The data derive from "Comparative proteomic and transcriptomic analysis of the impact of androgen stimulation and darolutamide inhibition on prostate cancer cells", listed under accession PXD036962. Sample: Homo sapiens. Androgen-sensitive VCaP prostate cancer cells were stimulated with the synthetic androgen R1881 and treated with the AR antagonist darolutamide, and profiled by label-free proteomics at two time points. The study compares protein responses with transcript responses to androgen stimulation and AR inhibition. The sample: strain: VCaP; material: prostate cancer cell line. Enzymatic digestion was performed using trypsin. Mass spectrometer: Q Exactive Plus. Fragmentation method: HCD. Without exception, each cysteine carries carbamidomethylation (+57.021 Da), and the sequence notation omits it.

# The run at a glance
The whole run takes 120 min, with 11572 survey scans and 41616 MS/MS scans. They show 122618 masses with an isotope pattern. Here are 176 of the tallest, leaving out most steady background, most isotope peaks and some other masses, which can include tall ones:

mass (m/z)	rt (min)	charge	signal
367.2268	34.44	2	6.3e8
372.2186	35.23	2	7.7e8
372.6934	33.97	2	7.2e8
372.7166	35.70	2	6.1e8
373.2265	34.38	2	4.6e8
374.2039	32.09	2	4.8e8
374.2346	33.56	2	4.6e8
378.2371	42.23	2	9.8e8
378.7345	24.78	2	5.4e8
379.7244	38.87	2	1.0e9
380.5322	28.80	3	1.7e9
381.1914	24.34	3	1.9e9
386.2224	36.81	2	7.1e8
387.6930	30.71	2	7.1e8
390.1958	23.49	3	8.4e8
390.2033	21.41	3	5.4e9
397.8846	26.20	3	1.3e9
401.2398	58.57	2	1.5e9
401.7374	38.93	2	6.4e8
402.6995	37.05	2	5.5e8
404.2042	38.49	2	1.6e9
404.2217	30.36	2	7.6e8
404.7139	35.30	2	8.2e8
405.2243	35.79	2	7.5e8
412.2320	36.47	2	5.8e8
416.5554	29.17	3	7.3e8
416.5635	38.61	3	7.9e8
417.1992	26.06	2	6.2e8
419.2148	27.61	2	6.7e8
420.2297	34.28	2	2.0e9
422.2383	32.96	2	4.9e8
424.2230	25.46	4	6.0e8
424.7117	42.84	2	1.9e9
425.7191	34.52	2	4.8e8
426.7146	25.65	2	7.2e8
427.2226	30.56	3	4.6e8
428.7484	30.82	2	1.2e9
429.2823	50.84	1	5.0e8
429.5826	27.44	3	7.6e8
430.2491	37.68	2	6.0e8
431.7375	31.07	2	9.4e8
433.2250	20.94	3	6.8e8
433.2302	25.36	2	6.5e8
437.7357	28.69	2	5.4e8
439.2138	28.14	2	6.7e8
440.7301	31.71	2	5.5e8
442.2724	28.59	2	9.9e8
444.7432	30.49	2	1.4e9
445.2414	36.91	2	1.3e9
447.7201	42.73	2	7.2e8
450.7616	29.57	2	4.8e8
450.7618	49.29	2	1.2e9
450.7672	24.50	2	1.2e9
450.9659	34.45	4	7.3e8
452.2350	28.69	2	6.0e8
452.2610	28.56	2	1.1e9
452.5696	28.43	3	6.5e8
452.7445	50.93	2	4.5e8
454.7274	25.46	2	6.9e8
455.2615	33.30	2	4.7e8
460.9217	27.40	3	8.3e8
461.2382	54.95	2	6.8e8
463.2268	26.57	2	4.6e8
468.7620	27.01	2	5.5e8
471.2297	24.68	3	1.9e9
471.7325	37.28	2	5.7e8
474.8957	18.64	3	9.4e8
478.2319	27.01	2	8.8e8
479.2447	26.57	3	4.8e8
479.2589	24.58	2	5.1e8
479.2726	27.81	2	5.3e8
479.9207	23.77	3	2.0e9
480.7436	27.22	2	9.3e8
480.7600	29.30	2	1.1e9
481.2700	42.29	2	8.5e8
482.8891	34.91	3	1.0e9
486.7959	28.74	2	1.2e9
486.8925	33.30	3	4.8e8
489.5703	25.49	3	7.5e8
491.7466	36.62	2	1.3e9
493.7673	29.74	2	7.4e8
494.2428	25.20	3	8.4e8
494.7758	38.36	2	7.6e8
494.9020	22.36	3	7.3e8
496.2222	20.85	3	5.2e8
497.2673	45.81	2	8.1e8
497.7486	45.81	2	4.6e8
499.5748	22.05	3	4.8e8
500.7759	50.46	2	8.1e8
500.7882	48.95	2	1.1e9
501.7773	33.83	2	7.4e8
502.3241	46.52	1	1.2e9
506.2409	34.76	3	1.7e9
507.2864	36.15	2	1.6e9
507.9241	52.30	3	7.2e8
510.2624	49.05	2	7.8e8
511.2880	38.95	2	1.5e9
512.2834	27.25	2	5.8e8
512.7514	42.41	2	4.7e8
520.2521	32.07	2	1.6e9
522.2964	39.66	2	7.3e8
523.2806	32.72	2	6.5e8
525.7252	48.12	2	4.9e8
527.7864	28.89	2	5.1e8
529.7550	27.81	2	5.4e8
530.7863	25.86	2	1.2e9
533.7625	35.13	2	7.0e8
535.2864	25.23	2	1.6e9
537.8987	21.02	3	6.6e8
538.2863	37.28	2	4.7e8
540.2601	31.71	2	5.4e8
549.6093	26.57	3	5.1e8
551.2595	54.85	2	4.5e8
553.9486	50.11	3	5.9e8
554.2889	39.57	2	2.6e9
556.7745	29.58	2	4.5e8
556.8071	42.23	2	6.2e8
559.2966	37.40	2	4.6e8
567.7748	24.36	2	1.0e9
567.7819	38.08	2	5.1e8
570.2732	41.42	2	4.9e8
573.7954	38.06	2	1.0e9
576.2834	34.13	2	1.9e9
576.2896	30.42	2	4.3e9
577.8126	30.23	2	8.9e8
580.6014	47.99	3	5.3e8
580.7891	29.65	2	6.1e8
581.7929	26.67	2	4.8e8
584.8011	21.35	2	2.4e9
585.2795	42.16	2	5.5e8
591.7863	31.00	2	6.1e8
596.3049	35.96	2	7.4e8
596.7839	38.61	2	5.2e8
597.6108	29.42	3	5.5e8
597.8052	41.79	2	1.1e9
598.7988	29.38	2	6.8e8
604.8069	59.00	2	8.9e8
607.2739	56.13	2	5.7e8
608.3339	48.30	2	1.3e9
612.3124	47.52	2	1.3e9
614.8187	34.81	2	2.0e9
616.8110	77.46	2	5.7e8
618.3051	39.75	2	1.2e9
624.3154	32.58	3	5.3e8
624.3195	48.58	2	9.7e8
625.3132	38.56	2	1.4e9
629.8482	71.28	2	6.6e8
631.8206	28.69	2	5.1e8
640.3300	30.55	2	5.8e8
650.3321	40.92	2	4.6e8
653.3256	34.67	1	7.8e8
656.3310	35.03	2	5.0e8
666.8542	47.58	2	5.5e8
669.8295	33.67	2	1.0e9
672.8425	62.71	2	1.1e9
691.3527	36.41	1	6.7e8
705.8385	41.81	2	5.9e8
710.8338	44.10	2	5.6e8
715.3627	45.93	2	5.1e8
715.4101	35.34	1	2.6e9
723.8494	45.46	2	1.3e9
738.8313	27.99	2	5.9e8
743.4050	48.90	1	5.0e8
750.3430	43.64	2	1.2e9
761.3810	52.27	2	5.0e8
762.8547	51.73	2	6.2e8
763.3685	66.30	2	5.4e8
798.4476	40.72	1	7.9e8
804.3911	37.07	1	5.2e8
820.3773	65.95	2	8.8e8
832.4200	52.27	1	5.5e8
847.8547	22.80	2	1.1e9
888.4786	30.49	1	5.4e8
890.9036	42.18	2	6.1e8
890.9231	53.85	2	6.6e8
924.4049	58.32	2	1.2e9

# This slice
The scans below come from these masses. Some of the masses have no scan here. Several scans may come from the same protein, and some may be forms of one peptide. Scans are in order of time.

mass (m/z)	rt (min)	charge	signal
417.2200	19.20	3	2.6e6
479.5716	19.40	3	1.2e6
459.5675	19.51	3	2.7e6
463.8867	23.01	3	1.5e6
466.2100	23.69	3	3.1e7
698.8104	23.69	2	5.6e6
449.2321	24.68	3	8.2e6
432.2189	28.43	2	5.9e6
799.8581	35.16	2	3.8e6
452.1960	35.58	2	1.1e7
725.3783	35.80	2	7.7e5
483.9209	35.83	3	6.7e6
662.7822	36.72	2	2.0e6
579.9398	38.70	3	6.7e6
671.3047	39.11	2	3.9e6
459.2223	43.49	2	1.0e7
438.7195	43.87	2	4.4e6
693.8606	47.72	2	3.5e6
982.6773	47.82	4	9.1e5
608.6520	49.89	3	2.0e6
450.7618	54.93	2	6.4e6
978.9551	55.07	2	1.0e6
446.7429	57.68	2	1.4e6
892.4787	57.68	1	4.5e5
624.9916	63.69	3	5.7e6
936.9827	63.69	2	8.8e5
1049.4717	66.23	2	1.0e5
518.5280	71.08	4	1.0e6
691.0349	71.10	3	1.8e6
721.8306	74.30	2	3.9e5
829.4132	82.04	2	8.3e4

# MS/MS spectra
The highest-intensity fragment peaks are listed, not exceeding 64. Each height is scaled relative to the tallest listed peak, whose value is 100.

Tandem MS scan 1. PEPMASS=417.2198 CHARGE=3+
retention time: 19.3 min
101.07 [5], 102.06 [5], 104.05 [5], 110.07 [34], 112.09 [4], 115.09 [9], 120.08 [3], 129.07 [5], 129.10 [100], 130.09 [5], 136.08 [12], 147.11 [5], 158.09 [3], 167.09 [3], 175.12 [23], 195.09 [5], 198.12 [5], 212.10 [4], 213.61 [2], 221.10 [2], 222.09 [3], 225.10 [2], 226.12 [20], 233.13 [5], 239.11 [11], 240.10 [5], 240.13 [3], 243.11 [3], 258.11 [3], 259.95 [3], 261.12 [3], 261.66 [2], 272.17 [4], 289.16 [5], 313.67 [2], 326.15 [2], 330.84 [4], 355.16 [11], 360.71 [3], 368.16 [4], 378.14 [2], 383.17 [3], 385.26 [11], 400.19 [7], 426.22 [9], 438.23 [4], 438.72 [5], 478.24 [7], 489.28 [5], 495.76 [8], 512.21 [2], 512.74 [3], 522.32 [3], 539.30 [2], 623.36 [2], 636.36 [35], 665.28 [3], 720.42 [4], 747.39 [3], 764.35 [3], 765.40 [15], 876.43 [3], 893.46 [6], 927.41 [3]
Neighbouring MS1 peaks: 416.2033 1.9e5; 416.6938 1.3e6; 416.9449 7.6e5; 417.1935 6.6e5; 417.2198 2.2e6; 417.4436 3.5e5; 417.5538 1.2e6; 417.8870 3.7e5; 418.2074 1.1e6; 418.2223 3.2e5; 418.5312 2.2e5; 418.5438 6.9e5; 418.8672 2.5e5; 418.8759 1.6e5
Matched peaks:
175.12 y1 +R
289.16 y2 +N
426.22 y3 +H
213.61 y3^2+
539.30 y4 +I
636.36 y5 +P
765.40 y6 +E
893.46 y7 +Q
495.76 y8^2+ +P
330.84 y8^3+
158.09 y1-NH3
747.39 y6-H2O
876.43 y7-NH3
438.23 y7-H2O^2+
438.72 y7-NH3^2+
355.16 PQE internal
101.07 imm. Q
102.06 imm. E
104.05 imm. M
110.07 imm. H
112.09 imm. R-NH3
Best match: MKPQEPIHNR - 0.99

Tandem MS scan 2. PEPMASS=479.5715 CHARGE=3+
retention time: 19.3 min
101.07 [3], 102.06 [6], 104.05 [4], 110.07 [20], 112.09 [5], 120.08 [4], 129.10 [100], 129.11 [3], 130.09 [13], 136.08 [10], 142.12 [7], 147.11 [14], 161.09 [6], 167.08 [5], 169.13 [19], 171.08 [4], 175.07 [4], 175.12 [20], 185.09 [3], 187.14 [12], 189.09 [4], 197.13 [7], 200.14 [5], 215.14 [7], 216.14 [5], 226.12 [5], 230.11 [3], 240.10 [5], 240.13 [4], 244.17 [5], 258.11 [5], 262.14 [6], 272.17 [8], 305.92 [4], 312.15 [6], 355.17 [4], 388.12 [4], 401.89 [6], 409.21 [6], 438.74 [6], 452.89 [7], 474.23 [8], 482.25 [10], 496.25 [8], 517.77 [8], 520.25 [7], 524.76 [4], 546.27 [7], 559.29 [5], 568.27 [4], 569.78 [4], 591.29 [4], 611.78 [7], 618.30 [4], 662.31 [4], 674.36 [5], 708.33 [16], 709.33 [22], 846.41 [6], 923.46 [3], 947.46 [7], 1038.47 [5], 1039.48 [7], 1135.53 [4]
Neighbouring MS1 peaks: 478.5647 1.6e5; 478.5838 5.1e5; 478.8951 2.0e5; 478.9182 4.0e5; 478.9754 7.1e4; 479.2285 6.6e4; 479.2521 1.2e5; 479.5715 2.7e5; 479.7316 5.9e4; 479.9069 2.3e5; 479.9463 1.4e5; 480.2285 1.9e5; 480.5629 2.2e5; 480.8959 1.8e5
Matched peaks:
147.11 y1 +K
262.14 y2 +D
409.21 y3 +F
546.27 y4 +H
674.36 y5 +K
846.41 y7 +GD
947.46 y8 +T
474.23 y8^2+
524.76 y9^2+ +T
1135.53 y10 +S
568.27 y10^2+
611.78 y11^2+ +S
662.31 y12^2+ +T
215.14 b2 +IT
591.29 b6
129.10 y1-H2O
130.09 y1-NH3
197.13 b2-H2O
187.14 a2
110.07 imm. H
120.08 imm. F
Best match: ITSSTTGDKHFDK - 0.99

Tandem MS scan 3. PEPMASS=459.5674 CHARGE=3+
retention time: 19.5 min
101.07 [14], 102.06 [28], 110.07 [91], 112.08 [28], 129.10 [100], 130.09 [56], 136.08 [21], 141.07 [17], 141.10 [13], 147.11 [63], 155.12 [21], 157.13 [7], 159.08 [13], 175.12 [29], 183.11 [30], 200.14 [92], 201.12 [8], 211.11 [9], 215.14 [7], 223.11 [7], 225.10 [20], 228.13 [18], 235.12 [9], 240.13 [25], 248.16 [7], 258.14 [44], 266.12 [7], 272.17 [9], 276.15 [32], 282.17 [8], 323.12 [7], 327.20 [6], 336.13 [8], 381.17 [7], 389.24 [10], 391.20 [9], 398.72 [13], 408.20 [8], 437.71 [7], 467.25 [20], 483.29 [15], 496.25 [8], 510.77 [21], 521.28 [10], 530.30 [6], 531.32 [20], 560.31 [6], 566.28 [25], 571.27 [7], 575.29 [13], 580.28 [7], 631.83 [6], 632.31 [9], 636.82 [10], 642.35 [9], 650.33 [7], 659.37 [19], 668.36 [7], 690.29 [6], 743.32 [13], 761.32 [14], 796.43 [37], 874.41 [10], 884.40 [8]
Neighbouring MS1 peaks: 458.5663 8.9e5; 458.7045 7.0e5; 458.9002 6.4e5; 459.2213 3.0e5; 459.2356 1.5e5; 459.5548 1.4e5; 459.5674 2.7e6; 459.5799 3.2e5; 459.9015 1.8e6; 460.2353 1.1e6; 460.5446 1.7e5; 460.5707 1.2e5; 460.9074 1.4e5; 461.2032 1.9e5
Matched peaks:
147.11 y1 +K
276.15 y2 +E
389.24 y3 +I
531.32 y5 +AA
659.37 y6 +Q
796.43 y7 +H
398.72 y7^2+
467.25 y8^2+ +H
510.77 y9^2+ +S
575.29 y10^2+ +E
631.83 y11^2+ +L
228.13 b2 +NL
129.10 y1-H2O
130.09 y1-NH3
258.14 y2-H2O
566.28 y10-H2O^2+
211.11 b2-NH3
200.14 a2
225.10 SH internal
266.12 HQ internal
408.20 HQAA internal
101.07 imm. Q
102.06 imm. E
110.07 imm. H
Best match: NLESHHQAAIEK - 0.99

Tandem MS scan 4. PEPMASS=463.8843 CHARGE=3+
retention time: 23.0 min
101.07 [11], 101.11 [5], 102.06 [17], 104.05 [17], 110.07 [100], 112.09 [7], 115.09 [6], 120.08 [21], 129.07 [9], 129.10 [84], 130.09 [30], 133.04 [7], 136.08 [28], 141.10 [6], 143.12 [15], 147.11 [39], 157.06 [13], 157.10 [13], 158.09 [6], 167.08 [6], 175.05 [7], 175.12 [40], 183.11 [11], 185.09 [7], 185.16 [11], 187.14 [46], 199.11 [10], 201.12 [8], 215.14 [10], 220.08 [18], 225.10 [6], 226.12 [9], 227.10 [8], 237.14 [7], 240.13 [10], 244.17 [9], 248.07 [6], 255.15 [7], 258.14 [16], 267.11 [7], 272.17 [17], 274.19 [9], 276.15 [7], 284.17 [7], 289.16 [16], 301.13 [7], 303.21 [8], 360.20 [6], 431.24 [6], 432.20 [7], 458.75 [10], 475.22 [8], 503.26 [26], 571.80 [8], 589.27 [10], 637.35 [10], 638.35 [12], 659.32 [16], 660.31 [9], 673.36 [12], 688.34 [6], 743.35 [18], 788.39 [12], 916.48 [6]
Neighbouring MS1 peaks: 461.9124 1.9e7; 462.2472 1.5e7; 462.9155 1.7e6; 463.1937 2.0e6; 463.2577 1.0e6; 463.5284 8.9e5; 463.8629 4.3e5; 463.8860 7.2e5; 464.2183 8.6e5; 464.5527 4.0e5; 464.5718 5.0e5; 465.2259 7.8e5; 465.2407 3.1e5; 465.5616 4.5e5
Matched peaks:
175.12 y1 +R
272.17 y2 +P
503.26 y5 +GSS
673.36 y7 +GL
788.39 y8 +D
916.48 y9 +K
458.75 y9^2+
248.07 b2 +CS
158.09 y1-NH3
255.15 y2-NH3
133.04 a1
220.08 a2
101.11 imm. K
102.06 imm. E
112.09 imm. R-NH3
Best match: CSPEKDGLGSSPR - 0.99

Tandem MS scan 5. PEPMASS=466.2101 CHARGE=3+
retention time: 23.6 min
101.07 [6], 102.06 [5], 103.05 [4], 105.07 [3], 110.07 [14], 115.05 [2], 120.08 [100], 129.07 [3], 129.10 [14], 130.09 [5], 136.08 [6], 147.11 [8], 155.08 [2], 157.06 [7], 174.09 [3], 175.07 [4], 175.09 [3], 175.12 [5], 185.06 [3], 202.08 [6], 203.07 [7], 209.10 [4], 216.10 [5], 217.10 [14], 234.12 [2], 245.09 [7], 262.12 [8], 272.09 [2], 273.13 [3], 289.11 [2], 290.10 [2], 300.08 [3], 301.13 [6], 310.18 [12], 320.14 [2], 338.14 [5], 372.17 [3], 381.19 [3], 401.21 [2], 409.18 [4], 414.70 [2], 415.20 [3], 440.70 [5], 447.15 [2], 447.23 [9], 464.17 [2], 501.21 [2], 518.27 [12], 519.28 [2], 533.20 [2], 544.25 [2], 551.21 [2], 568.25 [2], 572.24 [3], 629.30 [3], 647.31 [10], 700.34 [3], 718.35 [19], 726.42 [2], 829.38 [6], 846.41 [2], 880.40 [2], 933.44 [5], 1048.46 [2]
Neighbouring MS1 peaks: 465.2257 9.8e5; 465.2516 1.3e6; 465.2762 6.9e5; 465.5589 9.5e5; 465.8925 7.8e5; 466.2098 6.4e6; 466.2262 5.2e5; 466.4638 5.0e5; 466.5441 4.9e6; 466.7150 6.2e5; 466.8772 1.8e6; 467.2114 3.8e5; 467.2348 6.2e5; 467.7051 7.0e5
Matched peaks:
147.11 y1 +K
310.18 y2 +Y
447.23 y3 +H
518.27 y4 +A
647.31 y5 +E
718.35 y6 +A
846.41 y7 +Q
933.44 y8 +S
1048.46 y9 +D
568.25 y10^2+ +S
262.12 b2 +FN
551.21 b5 +SDS
129.10 y1-H2O
130.09 y1-NH3
629.30 y5-H2O
700.34 y6-H2O
829.38 y7-NH3
414.70 y7-H2O^2+
415.20 y7-NH3^2+
245.09 b2-NH3
447.15 b4-NH3
533.20 b5-H2O
234.12 a2
174.09 NS-CO internal
175.07 SD-CO internal
185.06 SD-H2O internal
202.08 NS internal
203.07 SD internal
209.10 AH internal
216.10 SQ internal
272.09 SDS-H2O internal
273.13 HY-CO internal
290.10 SDS internal
301.13 HY internal
320.14 EAH-H2O internal
338.14 EAH internal
372.17 AHY internal
409.18 AEAH internal
501.21 EAHY internal
101.07 imm. Q
102.06 imm. E
110.07 imm. H
120.08 imm. F
136.08 imm. Y
Best match: FNSDSQAEAHYK - 0.99

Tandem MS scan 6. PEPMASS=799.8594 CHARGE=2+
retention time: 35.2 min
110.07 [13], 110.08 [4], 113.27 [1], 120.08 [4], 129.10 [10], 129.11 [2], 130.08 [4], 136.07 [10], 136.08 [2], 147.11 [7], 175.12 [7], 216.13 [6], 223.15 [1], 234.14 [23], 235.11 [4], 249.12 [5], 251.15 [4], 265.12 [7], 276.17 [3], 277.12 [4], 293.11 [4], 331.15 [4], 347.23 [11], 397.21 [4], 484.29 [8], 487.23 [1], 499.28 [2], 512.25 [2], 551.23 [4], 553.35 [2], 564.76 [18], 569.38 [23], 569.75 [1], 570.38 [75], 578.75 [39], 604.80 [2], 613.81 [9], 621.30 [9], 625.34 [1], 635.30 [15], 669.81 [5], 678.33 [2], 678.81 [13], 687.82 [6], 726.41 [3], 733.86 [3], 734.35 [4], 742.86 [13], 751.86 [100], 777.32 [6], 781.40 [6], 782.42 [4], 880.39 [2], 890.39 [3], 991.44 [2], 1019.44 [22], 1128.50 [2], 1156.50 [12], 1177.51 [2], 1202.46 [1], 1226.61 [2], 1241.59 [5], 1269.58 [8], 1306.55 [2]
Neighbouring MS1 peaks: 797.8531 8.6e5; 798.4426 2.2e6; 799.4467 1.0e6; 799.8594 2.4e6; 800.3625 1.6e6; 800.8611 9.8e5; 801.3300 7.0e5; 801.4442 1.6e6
Matched peaks: none made
Best match: not identified

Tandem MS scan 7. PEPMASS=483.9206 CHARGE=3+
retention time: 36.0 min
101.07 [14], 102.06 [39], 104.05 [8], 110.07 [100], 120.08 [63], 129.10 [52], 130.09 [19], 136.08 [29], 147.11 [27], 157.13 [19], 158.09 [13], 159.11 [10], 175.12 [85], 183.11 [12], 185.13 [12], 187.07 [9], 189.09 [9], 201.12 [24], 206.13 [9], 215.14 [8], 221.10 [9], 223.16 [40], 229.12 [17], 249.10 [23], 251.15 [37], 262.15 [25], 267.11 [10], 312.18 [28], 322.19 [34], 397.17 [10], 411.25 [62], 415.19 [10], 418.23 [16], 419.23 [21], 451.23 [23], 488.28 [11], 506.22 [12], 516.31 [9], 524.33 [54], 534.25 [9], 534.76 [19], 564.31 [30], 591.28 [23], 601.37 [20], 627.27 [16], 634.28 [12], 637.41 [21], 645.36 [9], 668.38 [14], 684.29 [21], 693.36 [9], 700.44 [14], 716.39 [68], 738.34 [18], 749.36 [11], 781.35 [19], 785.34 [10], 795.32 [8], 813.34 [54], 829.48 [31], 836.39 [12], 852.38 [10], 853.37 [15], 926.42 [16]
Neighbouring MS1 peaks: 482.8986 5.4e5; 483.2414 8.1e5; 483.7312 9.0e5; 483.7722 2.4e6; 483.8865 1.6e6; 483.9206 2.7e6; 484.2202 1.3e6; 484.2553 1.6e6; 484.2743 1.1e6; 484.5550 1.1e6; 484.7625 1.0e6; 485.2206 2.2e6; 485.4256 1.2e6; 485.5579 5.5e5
Matched peaks:
175.12 y1 +R
312.18 y2 +H
411.25 y3 +V
206.13 y3^2+
524.33 y4 +L
637.41 y5 +L
415.19 b3 +ERE
627.27 b5 +PD
684.29 b6 +G
813.34 b7 +E
926.42 b8 +L
158.09 y1-NH3
795.32 b7-H2O
102.06 a1
110.07 imm. H
Best match: EREPDGELLVHR - 0.99

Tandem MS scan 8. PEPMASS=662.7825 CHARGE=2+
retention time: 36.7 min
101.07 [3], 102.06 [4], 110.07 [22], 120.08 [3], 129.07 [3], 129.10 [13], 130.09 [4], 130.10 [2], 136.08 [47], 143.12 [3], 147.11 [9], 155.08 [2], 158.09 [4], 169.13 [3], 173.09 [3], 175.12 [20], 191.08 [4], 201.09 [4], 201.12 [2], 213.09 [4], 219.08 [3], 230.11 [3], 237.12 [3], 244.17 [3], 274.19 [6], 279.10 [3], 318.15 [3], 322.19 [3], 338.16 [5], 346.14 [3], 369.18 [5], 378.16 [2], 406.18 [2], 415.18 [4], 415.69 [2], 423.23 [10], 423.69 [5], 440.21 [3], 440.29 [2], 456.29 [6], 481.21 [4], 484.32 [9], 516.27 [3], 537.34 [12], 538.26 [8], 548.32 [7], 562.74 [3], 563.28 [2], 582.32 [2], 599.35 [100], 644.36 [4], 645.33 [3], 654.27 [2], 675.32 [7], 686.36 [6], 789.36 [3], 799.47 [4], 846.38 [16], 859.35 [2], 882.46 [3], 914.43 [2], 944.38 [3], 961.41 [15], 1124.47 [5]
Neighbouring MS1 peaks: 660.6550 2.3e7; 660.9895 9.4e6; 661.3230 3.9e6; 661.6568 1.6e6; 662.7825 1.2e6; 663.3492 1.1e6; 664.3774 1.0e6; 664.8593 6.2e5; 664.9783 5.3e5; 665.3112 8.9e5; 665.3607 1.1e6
Matched peaks:
175.12 y1 +R
322.19 y2 +F
423.23 y3 +T
538.26 y4 +D
675.32 y5 +H
338.16 y5^2+
789.36 y6 +N
846.38 y7 +G
423.69 y7^2+
961.41 y8 +D
481.21 y8^2+
1124.47 y9 +Y
562.74 y9^2+
201.09 b2 +[Formyl]-AT
158.09 y1-NH3
415.18 y7-NH3^2+
944.38 y8-NH3
346.14 b3-H2O
173.09 a2
654.27 precursor-NH3^2+
279.10 YD internal
110.07 imm. H
120.08 imm. F
136.08 imm. Y
Best match: [Formyl]-ATYDGNHDTFR - 0.85

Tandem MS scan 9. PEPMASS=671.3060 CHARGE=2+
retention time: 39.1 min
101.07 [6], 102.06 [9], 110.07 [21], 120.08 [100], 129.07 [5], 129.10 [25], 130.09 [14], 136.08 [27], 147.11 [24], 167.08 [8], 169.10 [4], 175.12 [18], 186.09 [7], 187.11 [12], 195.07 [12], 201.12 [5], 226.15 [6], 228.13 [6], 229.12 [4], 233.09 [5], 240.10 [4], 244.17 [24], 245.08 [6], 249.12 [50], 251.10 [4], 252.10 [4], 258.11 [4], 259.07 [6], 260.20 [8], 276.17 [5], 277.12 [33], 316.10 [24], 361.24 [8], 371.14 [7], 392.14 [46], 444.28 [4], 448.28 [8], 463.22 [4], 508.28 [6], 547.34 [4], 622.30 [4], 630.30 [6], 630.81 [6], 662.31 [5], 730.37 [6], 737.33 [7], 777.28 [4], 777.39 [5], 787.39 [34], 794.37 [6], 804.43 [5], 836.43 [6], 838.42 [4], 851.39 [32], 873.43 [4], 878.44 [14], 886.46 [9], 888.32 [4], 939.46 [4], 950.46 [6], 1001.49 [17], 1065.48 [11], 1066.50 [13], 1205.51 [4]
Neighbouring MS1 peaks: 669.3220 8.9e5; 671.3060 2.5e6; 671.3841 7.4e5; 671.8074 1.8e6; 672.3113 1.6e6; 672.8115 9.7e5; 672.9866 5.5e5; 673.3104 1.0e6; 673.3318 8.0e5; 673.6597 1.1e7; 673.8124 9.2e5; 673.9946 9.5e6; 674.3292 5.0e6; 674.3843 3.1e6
Matched peaks:
147.11 y1 +K
260.20 y2 +L
361.24 y3 +T
508.28 y4 +M[Oxidation]
794.37 y7 +GND
851.39 y8 +G
950.46 y9 +V
1065.48 y10 +D
277.12 b2 +FE
392.14 b3 +D
129.10 y1-H2O
130.09 y1-NH3
730.37 y7-CH4SO
787.39 y8-CH4SO
886.46 y9-CH4SO
1001.49 y10-CH4SO
249.12 a2
245.08 ED internal
102.06 imm. E
120.08 imm. F
Best match: FEDVGGNDM[Oxidation]TLK - 0.95

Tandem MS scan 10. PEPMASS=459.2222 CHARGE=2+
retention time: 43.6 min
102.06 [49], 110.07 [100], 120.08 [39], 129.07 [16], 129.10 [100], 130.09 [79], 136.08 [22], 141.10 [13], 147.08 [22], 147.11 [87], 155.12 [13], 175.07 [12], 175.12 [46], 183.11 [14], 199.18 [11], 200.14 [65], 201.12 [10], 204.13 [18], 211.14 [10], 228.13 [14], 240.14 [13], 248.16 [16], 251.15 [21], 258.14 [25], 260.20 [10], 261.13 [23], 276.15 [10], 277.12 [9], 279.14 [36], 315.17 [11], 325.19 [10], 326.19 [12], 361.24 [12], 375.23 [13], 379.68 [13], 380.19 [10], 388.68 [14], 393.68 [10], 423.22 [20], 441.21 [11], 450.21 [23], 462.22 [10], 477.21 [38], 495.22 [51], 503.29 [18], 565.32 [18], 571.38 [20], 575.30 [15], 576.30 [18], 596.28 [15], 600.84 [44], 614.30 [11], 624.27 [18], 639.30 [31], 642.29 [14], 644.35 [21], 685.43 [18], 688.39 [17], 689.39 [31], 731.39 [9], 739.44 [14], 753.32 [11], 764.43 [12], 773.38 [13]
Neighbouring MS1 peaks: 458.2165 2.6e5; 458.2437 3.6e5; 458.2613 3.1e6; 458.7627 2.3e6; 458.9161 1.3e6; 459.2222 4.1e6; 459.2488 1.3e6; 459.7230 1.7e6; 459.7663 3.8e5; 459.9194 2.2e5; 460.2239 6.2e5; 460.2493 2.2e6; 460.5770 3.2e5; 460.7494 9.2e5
Matched peaks:
147.11 y1 +K
276.15 y2 +E
423.22 y3 +F
495.22 b4
642.29 b5 +F
129.10 y1-H2O
130.09 y1-NH3
258.14 y2-H2O
477.21 b4-H2O
624.27 b5-H2O
753.32 b6-H2O
102.06 a1
201.12 a2
450.21 precursor-H2O^2+
110.07 imm. H
120.08 imm. F
Best match: EVHEFEK - 0.80

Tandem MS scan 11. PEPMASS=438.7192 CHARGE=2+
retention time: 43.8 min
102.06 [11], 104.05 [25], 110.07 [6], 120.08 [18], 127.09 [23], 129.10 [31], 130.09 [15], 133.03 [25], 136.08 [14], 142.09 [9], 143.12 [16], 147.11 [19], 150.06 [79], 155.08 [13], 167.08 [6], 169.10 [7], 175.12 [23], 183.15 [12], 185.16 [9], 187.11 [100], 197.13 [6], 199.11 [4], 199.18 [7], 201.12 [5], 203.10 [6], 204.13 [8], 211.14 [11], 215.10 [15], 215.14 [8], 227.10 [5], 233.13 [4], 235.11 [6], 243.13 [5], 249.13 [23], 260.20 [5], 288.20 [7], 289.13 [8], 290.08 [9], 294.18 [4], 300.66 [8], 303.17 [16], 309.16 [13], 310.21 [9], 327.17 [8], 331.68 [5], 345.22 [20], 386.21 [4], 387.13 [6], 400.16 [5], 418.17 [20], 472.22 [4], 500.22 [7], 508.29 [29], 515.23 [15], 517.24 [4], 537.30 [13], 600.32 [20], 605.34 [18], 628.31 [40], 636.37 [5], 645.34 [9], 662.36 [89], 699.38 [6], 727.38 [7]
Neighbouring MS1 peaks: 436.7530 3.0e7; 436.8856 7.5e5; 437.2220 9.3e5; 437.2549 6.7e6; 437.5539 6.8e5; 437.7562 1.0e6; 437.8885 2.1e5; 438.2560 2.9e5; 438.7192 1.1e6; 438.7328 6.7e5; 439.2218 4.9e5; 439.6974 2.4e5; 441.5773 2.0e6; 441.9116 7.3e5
Matched peaks:
150.06 y1 +M
249.13 y2 +V
289.13 b2 +KC
418.17 b3 +E
515.23 b4 +P
628.31 b5 +I
727.38 b6 +V
400.16 b3-H2O
600.32 a5
699.38 a6
310.21 PIV internal
387.13 CEP internal
500.22 CEPI internal
102.06 imm. E
104.05 imm. M
Best match: KCEPIVM - 0.95

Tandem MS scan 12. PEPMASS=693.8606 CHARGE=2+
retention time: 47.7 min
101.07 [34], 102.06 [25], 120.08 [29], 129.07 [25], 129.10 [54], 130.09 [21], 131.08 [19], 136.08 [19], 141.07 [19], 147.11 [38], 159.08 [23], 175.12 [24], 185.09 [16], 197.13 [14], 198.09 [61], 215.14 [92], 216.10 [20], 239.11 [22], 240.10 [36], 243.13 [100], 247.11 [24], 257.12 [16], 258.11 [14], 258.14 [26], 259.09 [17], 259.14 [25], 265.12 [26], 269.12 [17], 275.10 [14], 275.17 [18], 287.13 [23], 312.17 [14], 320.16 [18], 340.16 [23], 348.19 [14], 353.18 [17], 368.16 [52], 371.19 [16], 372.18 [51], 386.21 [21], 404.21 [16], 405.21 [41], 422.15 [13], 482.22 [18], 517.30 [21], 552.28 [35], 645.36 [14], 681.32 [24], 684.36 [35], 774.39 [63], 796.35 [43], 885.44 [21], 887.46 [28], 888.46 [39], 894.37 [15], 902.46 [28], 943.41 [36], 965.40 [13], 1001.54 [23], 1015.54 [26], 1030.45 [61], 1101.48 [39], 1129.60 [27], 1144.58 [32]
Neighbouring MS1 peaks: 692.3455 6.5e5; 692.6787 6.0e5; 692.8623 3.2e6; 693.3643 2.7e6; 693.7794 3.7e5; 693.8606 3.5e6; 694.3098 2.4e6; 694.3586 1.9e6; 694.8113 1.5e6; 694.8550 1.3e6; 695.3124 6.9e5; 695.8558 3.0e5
Matched peaks:
147.11 y1 +K
275.17 y2 +Q
404.21 y3 +E
517.30 y4 +L
645.36 y5 +Q
902.46 y7 +QE
1015.54 y8 +L
1144.58 y9 +E
243.13 b2 +IE
372.18 b3 +E
129.10 y1-H2O
130.09 y1-NH3
258.14 y2-NH3
386.21 y3-H2O
885.44 y7-NH3
215.14 a2
353.18 ELQ-H2O internal
371.19 ELQ internal
101.07 imm. Q
102.06 imm. E
Best match: IEELQEQLEQK - 0.99
Apparently also in the isolation window: GTGAASFDEFGNSK, charge 2, m/z 694.31; its peaks: b2 159.08, b3 216.10, b4 287.13, y3 348.19, y4 405.21, y5 552.28, y6 681.32, y7 796.35, y8 943.41, y9 1030.45, y10 1101.48

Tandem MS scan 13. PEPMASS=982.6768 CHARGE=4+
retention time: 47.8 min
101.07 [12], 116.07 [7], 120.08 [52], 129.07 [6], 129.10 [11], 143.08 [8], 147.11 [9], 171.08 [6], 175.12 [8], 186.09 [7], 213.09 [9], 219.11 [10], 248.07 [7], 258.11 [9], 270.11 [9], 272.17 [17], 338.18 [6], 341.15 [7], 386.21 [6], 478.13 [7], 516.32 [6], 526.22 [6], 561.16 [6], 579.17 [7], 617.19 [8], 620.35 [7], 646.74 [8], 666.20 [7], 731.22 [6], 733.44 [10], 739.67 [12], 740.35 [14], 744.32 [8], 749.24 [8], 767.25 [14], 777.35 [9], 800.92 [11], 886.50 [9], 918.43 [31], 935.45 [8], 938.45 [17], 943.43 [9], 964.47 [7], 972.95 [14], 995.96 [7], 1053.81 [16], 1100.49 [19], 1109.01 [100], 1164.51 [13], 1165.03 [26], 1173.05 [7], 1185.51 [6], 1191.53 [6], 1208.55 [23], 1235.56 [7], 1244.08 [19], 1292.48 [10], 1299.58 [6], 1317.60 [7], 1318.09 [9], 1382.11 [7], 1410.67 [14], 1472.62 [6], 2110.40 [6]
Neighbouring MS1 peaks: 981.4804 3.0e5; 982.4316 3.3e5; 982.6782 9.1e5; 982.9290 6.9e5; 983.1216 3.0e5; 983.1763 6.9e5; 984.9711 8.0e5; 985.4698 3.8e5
Matched peaks:
147.11 y1 +K
516.32 y4 +LQQ
886.50 y7 +LEQ
800.92 y13^2+
938.45 y15^2+ +CD
995.96 y16^2+ +D
1109.01 y18^2+ +PE
739.67 y18^3+
1173.05 y19^2+ +Q
1208.55 y20^2+ +A
1244.08 y21^2+ +A
1317.60 y22^2+ +F
1053.81 y29^3+
666.20 b6
767.25 b7 +T
1292.48 b14
129.10 y1-H2O
386.21 y3-NH3
1100.49 y18-NH3^2+
1164.51 y19-NH3^2+
1235.56 y21-NH3^2+
171.08 b2-H2O
258.11 b3-H2O
749.24 b7-H2O
129.07 GA internal
143.08 AA internal
186.09 GAG internal
213.09 PD internal
219.11 AF internal
248.07 SC internal
270.11 PDG internal
341.15 PDGA internal
478.13 SCDD internal
617.19 PEDCD internal
101.07 imm. Q
120.08 imm. F
Best match: STSCDDTPDGAGGAFAAQPEDCDGEKREDLEQLQQK with an M+2 precursor - 0.90

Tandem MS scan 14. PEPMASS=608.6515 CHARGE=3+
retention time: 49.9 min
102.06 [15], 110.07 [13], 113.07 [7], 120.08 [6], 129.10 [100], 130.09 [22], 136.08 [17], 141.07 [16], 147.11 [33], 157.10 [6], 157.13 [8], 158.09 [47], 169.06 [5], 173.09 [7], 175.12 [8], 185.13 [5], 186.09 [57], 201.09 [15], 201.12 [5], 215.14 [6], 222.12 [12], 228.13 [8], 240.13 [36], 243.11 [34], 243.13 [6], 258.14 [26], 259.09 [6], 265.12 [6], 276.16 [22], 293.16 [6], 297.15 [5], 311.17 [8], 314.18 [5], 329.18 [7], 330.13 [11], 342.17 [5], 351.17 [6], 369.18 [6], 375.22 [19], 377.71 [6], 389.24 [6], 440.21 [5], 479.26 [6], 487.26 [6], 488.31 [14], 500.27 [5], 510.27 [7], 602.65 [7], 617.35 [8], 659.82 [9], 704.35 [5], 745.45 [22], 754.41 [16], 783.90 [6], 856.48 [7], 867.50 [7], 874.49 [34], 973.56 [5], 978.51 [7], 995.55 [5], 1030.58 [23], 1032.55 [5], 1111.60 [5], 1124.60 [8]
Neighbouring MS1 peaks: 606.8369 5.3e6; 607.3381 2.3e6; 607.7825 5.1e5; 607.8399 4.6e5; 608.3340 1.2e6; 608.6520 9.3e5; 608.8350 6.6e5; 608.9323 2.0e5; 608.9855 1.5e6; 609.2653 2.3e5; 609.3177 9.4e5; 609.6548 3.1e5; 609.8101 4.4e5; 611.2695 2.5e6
Matched peaks:
147.11 y1 +K
276.16 y2 +E
389.24 y3 +I
488.31 y4 +V
617.35 y5 +E
754.41 y6 +H
377.71 y6^2+
867.50 y7 +L
995.55 y8 +Q
1124.60 y9 +E
783.90 y13^2+
258.14 b2 +EK
329.18 b3 +A
129.10 y1-H2O
130.09 y1-NH3
240.13 b2-H2O
311.17 b3-H2O
440.21 b4-H2O
659.82 b11-H2O^2+
102.06 a1
602.65 precursor-H2O^3+
330.13 AEE internal
479.26 LHEV internal
110.07 imm. H
Best match: EKAEEIEQLHEVIEK - 0.99

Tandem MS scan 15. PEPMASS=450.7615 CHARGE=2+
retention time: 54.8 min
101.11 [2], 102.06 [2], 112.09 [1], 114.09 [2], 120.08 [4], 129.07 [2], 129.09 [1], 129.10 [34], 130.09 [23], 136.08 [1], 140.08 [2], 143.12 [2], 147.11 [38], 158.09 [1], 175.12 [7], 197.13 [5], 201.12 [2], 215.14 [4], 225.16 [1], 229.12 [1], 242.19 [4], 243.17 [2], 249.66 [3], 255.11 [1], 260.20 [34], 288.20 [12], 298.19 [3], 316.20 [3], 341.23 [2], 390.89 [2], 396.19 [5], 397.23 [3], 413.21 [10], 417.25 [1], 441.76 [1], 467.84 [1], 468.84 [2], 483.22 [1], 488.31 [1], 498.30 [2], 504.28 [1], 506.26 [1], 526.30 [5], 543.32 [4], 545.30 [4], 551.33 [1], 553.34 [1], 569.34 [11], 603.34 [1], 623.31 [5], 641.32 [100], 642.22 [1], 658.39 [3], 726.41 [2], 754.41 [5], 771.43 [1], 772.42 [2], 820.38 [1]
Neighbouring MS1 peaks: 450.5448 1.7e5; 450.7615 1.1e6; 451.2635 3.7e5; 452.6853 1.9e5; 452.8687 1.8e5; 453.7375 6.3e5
Matched peaks:
147.11 y1 +K
260.20 y2 +L
488.31 y4 +ID
603.34 y5 +D
298.19 b2 +[Formyl]-IR
413.21 b3 +D
526.30 b4 +I
641.32 b5 +D
754.41 b6 +L
129.10 y1-H2O
130.09 y1-NH3
242.19 y2-H2O
243.17 y2-NH3
396.19 b3-NH3
623.31 b5-H2O
114.09 a1
498.30 a4
726.41 a6
441.76 precursor-H2O^2+
201.12 DI-CO internal
229.12 DI internal
101.11 imm. K
112.09 imm. R-NH3
Best match: [Formyl]-IRDIDLK - 0.85

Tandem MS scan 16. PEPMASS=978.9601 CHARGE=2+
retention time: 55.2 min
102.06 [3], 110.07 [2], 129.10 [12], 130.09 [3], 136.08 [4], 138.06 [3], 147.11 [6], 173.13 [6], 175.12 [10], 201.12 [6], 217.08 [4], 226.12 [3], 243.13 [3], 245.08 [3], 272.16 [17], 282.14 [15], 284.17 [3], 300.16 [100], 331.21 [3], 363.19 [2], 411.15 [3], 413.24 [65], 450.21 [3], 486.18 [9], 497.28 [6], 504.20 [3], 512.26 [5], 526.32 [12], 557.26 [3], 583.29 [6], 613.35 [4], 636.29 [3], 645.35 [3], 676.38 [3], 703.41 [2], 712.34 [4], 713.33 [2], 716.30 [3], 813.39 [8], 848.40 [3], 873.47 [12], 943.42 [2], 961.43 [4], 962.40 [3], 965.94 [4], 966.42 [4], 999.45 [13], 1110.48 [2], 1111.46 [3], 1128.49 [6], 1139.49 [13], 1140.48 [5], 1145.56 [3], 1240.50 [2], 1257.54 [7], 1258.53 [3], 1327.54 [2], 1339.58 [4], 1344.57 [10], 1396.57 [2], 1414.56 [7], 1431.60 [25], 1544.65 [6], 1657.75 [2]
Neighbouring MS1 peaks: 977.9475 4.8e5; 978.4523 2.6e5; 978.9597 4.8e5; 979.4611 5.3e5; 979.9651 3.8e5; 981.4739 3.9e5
Matched peaks:
147.11 y1 +K
284.17 y2 +H
512.26 y4 +NN
583.29 y5 +A
712.34 y6 +E
813.39 y7 +T
999.45 y9 +GE
1128.49 y10 +E
1257.54 y11 +E
1344.57 y12 +S
1431.60 y13 +S
716.30 y13^2+
1657.75 y15 +LI
300.16 b3 +[Formyl]-GTI
413.24 b4 +L
526.32 b5 +I
613.35 b6 +S
129.10 y1-H2O
130.09 y1-NH3
1110.48 y10-H2O
1111.46 y10-NH3
1240.50 y11-NH3
1327.54 y12-NH3
1414.56 y13-NH3
282.14 b3-H2O
272.16 a3
173.13 IS-CO internal
201.12 IS internal
217.08 SE internal
102.06 imm. E
110.07 imm. H
Best match: [Formyl]-GTILISSEEGETEANNHK - 0.90

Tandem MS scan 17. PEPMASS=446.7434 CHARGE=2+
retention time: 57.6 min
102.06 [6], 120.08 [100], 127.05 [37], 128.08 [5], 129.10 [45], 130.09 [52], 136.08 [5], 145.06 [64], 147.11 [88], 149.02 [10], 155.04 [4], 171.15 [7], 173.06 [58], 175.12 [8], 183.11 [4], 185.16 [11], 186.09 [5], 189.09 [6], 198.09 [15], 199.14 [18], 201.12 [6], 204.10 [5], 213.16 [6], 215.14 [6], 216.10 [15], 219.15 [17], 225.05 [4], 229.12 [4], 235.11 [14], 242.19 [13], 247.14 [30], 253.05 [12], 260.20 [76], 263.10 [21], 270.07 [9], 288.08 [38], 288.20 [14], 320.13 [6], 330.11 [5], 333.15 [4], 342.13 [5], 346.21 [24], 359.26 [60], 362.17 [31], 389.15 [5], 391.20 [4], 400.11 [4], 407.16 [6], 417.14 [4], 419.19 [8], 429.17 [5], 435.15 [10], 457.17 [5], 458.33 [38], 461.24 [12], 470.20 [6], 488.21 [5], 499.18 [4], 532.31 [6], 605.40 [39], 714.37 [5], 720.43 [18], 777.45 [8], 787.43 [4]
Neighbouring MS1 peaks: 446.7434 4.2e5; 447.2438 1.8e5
Matched peaks:
147.11 y1 +K
260.20 y2 +L
359.26 y3 +V
458.33 y4 +V
605.40 y5 +F
720.43 y6 +D
777.45 y7 +G
173.06 b2 +DG
288.08 b3 +D
435.15 b4 +F
129.10 y1-H2O
130.09 y1-NH3
242.19 y2-H2O
155.04 b2-H2O
270.07 b3-H2O
417.14 b4-H2O
145.06 a2
407.16 a4
171.15 VV-CO internal
185.16 VL-CO internal
199.14 VV internal
213.16 VL internal
219.15 FV-CO internal
235.11 DF-CO internal
247.14 FV internal
263.10 DF internal
320.13 GDF internal
346.21 FVV internal
362.17 DFV internal
419.19 GDFV internal
461.24 DFVV internal
120.08 imm. F
Best match: DGDFVVLK - 0.99

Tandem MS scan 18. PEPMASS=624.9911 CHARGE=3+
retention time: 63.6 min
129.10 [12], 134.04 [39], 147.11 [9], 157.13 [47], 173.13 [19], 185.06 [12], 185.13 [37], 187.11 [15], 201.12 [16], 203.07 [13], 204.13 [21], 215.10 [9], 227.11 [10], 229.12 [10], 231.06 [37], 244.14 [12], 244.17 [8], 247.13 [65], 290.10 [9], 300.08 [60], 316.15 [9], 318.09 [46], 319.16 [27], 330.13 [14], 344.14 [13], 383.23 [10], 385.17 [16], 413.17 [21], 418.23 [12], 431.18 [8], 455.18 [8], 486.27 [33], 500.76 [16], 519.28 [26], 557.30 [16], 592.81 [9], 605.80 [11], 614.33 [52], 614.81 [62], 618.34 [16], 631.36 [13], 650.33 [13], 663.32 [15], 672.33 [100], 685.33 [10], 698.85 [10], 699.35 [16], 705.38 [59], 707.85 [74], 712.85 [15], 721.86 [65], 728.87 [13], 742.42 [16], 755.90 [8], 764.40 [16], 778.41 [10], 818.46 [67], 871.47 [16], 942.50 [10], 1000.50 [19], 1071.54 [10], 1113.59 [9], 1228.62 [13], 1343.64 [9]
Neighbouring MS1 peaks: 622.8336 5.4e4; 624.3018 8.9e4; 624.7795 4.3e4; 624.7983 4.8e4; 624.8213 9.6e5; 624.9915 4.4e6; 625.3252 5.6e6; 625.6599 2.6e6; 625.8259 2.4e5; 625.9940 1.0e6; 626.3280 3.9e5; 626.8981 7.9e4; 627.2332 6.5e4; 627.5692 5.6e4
Matched peaks:
134.04 y1 +D
247.13 y2 +L
244.14 b2 +SR
486.27 b4 +IE
614.33 b5 +Q
742.42 b6 +K
871.47 b7 +E
1000.50 b8 +E
500.76 b8^2+
1113.59 b9 +L
557.30 b9^2+
1228.62 b10 +D
614.81 b10^2+
1343.64 b11 +D
672.33 b11^2+
721.86 b12^2+ +V
778.41 b13^2+ +I
229.12 y2-H2O
227.11 b2-NH3
605.80 b10-H2O^2+
663.32 b11-H2O^2+
712.85 b12-H2O^2+
157.13 IA-CO internal
185.13 IA internal
187.11 DV-CO internal
203.07 DD-CO internal
215.10 DV internal
231.06 DD internal
330.13 DDV internal
344.14 LDD internal
Best match: SRIEQKEELDDVIALD - 0.99

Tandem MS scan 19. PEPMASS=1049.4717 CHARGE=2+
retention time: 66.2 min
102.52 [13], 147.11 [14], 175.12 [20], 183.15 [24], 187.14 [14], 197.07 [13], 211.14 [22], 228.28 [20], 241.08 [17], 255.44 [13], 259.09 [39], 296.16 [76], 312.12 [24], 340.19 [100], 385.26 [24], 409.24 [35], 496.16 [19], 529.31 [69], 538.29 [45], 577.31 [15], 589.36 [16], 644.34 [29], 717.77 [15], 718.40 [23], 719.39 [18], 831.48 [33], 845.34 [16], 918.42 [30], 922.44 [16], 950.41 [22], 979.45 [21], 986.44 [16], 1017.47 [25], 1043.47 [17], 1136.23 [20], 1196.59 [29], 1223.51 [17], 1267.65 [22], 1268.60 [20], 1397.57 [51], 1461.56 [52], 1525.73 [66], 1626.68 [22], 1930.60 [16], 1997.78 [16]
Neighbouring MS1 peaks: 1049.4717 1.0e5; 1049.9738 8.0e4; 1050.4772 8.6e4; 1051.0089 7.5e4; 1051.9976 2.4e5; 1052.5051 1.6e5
Matched peaks:
175.12 y1 +R
385.26 y3 +PI
529.31 y5 +GS
644.34 y6 +D
1043.47 y9 +HM[Oxidation]D
950.41 y17^2+
296.16 b3 +[Formyl]-GLP
409.24 b4 +L
538.29 b5 +E
1626.68 b15
979.45 y9-CH4SO
918.42 y17-CH4SO^2+
922.44 b9-H2O
1017.47 precursor-CH4SO^2+
340.19 PLE internal
Best match: [Formyl]-GLPLEVSSEDHM[Oxidation]DDGSPIR - 0.90

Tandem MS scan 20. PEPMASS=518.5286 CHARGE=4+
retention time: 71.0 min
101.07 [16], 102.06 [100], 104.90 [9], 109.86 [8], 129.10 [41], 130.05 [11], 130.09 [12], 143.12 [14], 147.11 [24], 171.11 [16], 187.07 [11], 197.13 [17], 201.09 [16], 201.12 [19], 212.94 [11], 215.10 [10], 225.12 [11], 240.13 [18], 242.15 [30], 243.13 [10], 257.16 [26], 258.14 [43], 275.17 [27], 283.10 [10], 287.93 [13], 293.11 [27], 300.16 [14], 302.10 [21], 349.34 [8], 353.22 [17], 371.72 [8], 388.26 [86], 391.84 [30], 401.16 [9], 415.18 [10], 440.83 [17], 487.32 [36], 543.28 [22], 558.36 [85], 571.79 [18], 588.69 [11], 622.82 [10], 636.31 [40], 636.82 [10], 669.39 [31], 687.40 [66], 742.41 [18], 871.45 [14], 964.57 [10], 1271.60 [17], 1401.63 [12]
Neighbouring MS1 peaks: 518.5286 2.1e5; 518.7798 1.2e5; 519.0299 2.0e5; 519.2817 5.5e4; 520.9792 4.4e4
Matched peaks:
147.11 y1 +K
275.17 y2 +Q
388.26 y3 +L
487.32 y4 +V
558.36 y5 +A
687.40 y6 +E
129.10 b2^2+ +KK
742.41 b6
871.45 b7 +E
543.28 b9^2+ +VD
571.79 b10^2+ +G
636.31 b11^2+ +E
130.09 y1-NH3
257.16 y2-H2O
258.14 y2-NH3
669.39 y6-H2O
143.12 AV-CO internal
171.11 AV internal
187.07 GE internal
201.09 EA internal
215.10 VD internal
225.12 EI-H2O internal
242.15 LQ internal
243.13 EI internal
300.16 GEI internal
302.10 DGE internal
101.07 imm. Q
102.06 imm. E
Best match: KKEDLQEVDGEIEAVLQK - 0.99

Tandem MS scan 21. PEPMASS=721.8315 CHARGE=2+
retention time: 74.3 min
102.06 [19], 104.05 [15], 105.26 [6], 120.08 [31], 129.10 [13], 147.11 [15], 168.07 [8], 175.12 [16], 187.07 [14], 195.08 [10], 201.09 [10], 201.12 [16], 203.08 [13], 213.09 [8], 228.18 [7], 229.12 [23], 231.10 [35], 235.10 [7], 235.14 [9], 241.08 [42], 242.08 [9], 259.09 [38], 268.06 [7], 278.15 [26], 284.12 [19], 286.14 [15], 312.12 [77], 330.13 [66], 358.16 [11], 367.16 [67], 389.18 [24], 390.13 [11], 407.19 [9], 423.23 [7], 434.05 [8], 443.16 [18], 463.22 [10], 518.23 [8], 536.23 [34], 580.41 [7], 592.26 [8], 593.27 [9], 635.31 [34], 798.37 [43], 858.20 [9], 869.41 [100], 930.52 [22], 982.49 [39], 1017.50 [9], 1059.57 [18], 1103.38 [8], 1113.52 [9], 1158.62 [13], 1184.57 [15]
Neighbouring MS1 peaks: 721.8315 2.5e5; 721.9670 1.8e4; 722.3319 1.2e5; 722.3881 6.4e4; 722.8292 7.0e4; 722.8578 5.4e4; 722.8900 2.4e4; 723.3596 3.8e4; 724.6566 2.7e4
Matched peaks:
147.11 y1 +K
278.15 y2 +M
407.19 y3 +E
536.23 y4 +E
635.31 y5 +V
798.37 y6 +Y
869.41 y7 +A
982.49 y8 +I
1113.52 y9 +M
1184.57 y10 +A
259.09 b2 +EE
330.13 b3 +A
129.10 y1-H2O
389.18 y3-H2O
518.23 y4-H2O
241.08 b2-H2O
312.12 b3-H2O
443.16 b4-H2O
102.06 a1
231.10 a2
201.09 EA internal
201.12 VE-CO internal
203.08 AM internal
229.12 VE internal
358.16 VEE internal
390.13 EEM internal
463.22 AYVE internal
104.05 imm. M
Best match: EEAMIAYVEEMK - 0.99

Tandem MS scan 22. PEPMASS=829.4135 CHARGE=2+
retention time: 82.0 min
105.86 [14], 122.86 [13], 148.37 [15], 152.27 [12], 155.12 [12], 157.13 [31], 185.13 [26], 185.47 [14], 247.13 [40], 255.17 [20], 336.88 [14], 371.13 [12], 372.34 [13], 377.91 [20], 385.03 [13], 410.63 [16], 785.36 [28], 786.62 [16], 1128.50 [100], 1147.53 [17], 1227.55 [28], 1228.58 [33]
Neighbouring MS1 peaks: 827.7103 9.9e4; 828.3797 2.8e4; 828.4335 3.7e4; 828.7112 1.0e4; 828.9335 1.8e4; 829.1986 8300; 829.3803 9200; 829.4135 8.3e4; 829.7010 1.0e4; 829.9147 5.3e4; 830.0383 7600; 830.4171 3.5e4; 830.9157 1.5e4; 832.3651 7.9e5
Matched peaks:
247.13 y2 +LD
785.36 b6
1128.50 b9 +LDD
1227.55 b10 +V
Best match: [Formyl]-IEQKEELDDVIALD - 0.35

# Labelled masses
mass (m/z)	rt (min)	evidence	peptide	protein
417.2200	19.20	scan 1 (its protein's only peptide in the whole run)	MKPQEPIHNR	MTMR2 (rests on one peptide)
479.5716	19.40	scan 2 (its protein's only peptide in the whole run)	ITSSTTGDKHFDK	SCAPER (rests on one peptide)
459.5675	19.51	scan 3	NLESHHQAAIEK	PCNT
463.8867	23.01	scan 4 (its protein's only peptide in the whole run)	CSPEKDGLGSSPR	SLC7A2 (rests on one peptide)
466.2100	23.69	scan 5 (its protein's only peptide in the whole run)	FNSDSQAEAHYK	ZNF385B (rests on one peptide)
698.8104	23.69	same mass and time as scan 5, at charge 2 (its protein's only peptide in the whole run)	FNSDSQAEAHYK	ZNF385B (rests on one peptide)
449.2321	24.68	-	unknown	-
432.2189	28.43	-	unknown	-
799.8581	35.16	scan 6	unknown	-
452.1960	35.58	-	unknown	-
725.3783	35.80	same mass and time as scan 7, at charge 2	EREPDGELLVHR	OTUD7B
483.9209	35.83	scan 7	EREPDGELLVHR	OTUD7B
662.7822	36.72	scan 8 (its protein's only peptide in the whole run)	[Formyl]-ATYDGNHDTFR	KDELR2 (or a close relative) (rests on one peptide)
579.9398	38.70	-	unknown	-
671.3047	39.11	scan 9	FEDVGGNDM[Oxidation]TLK	NVL
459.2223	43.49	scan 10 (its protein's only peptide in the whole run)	EVHEFEK (uncertain)	CFAP263, if the peptide is right (rests on one peptide)
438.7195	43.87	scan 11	KCEPIVM	CORO1B
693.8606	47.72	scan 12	IEELQEQLEQK	HOOK1
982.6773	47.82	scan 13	STSCDDTPDGAGGAFAAQPEDCDGEKREDLEQLQQK with an M+2 precursor	PCNT
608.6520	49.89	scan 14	EKAEEIEQLHEVIEK	PCNT
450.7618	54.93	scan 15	[Formyl]-IRDIDLK	SRSF1 (or a close relative)
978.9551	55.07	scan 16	[Formyl]-GTILISSEEGETEANNHK	UBA2
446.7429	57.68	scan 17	DGDFVVLK	TRMT6
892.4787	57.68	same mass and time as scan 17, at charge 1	DGDFVVLK	TRMT6
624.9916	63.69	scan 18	SRIEQKEELDDVIALD	UBA2
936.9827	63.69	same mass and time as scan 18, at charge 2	SRIEQKEELDDVIALD	UBA2
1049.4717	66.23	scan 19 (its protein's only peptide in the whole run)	[Formyl]-GLPLEVSSEDHM[Oxidation]DDGSPIR	OPLAH (rests on one peptide)
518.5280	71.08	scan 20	KKEDLQEVDGEIEAVLQK	NVL
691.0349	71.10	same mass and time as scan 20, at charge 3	KKEDLQEVDGEIEAVLQK	NVL
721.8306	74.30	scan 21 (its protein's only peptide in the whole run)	EEAMIAYVEEMK	ACBD5 (rests on one peptide)
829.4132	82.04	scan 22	[Formyl]-IEQKEELDDVIALD (only a guess)	UBA2, if the peptide is right

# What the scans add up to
- Scans 3, 13 and 14: 3 peptides of Pericentrin (PCNT, O95613). These scans cover residues 72-107, 407-418 and 1734-1748 of its 3336 residues.
- Scans 9 and 20: 2 peptides of Nuclear valosin-containing protein-like (NVL, O15381). These scans cover residues 231-248 and 264-275 of its 856 residues.
- Scans 16 and 18: 2 peptides of SUMO-activating enzyme subunit 2 (UBA2, Q9UBT2). These scans cover residues 487-504 and 625-640 of its 640 residues. Scan 22 may belong here too.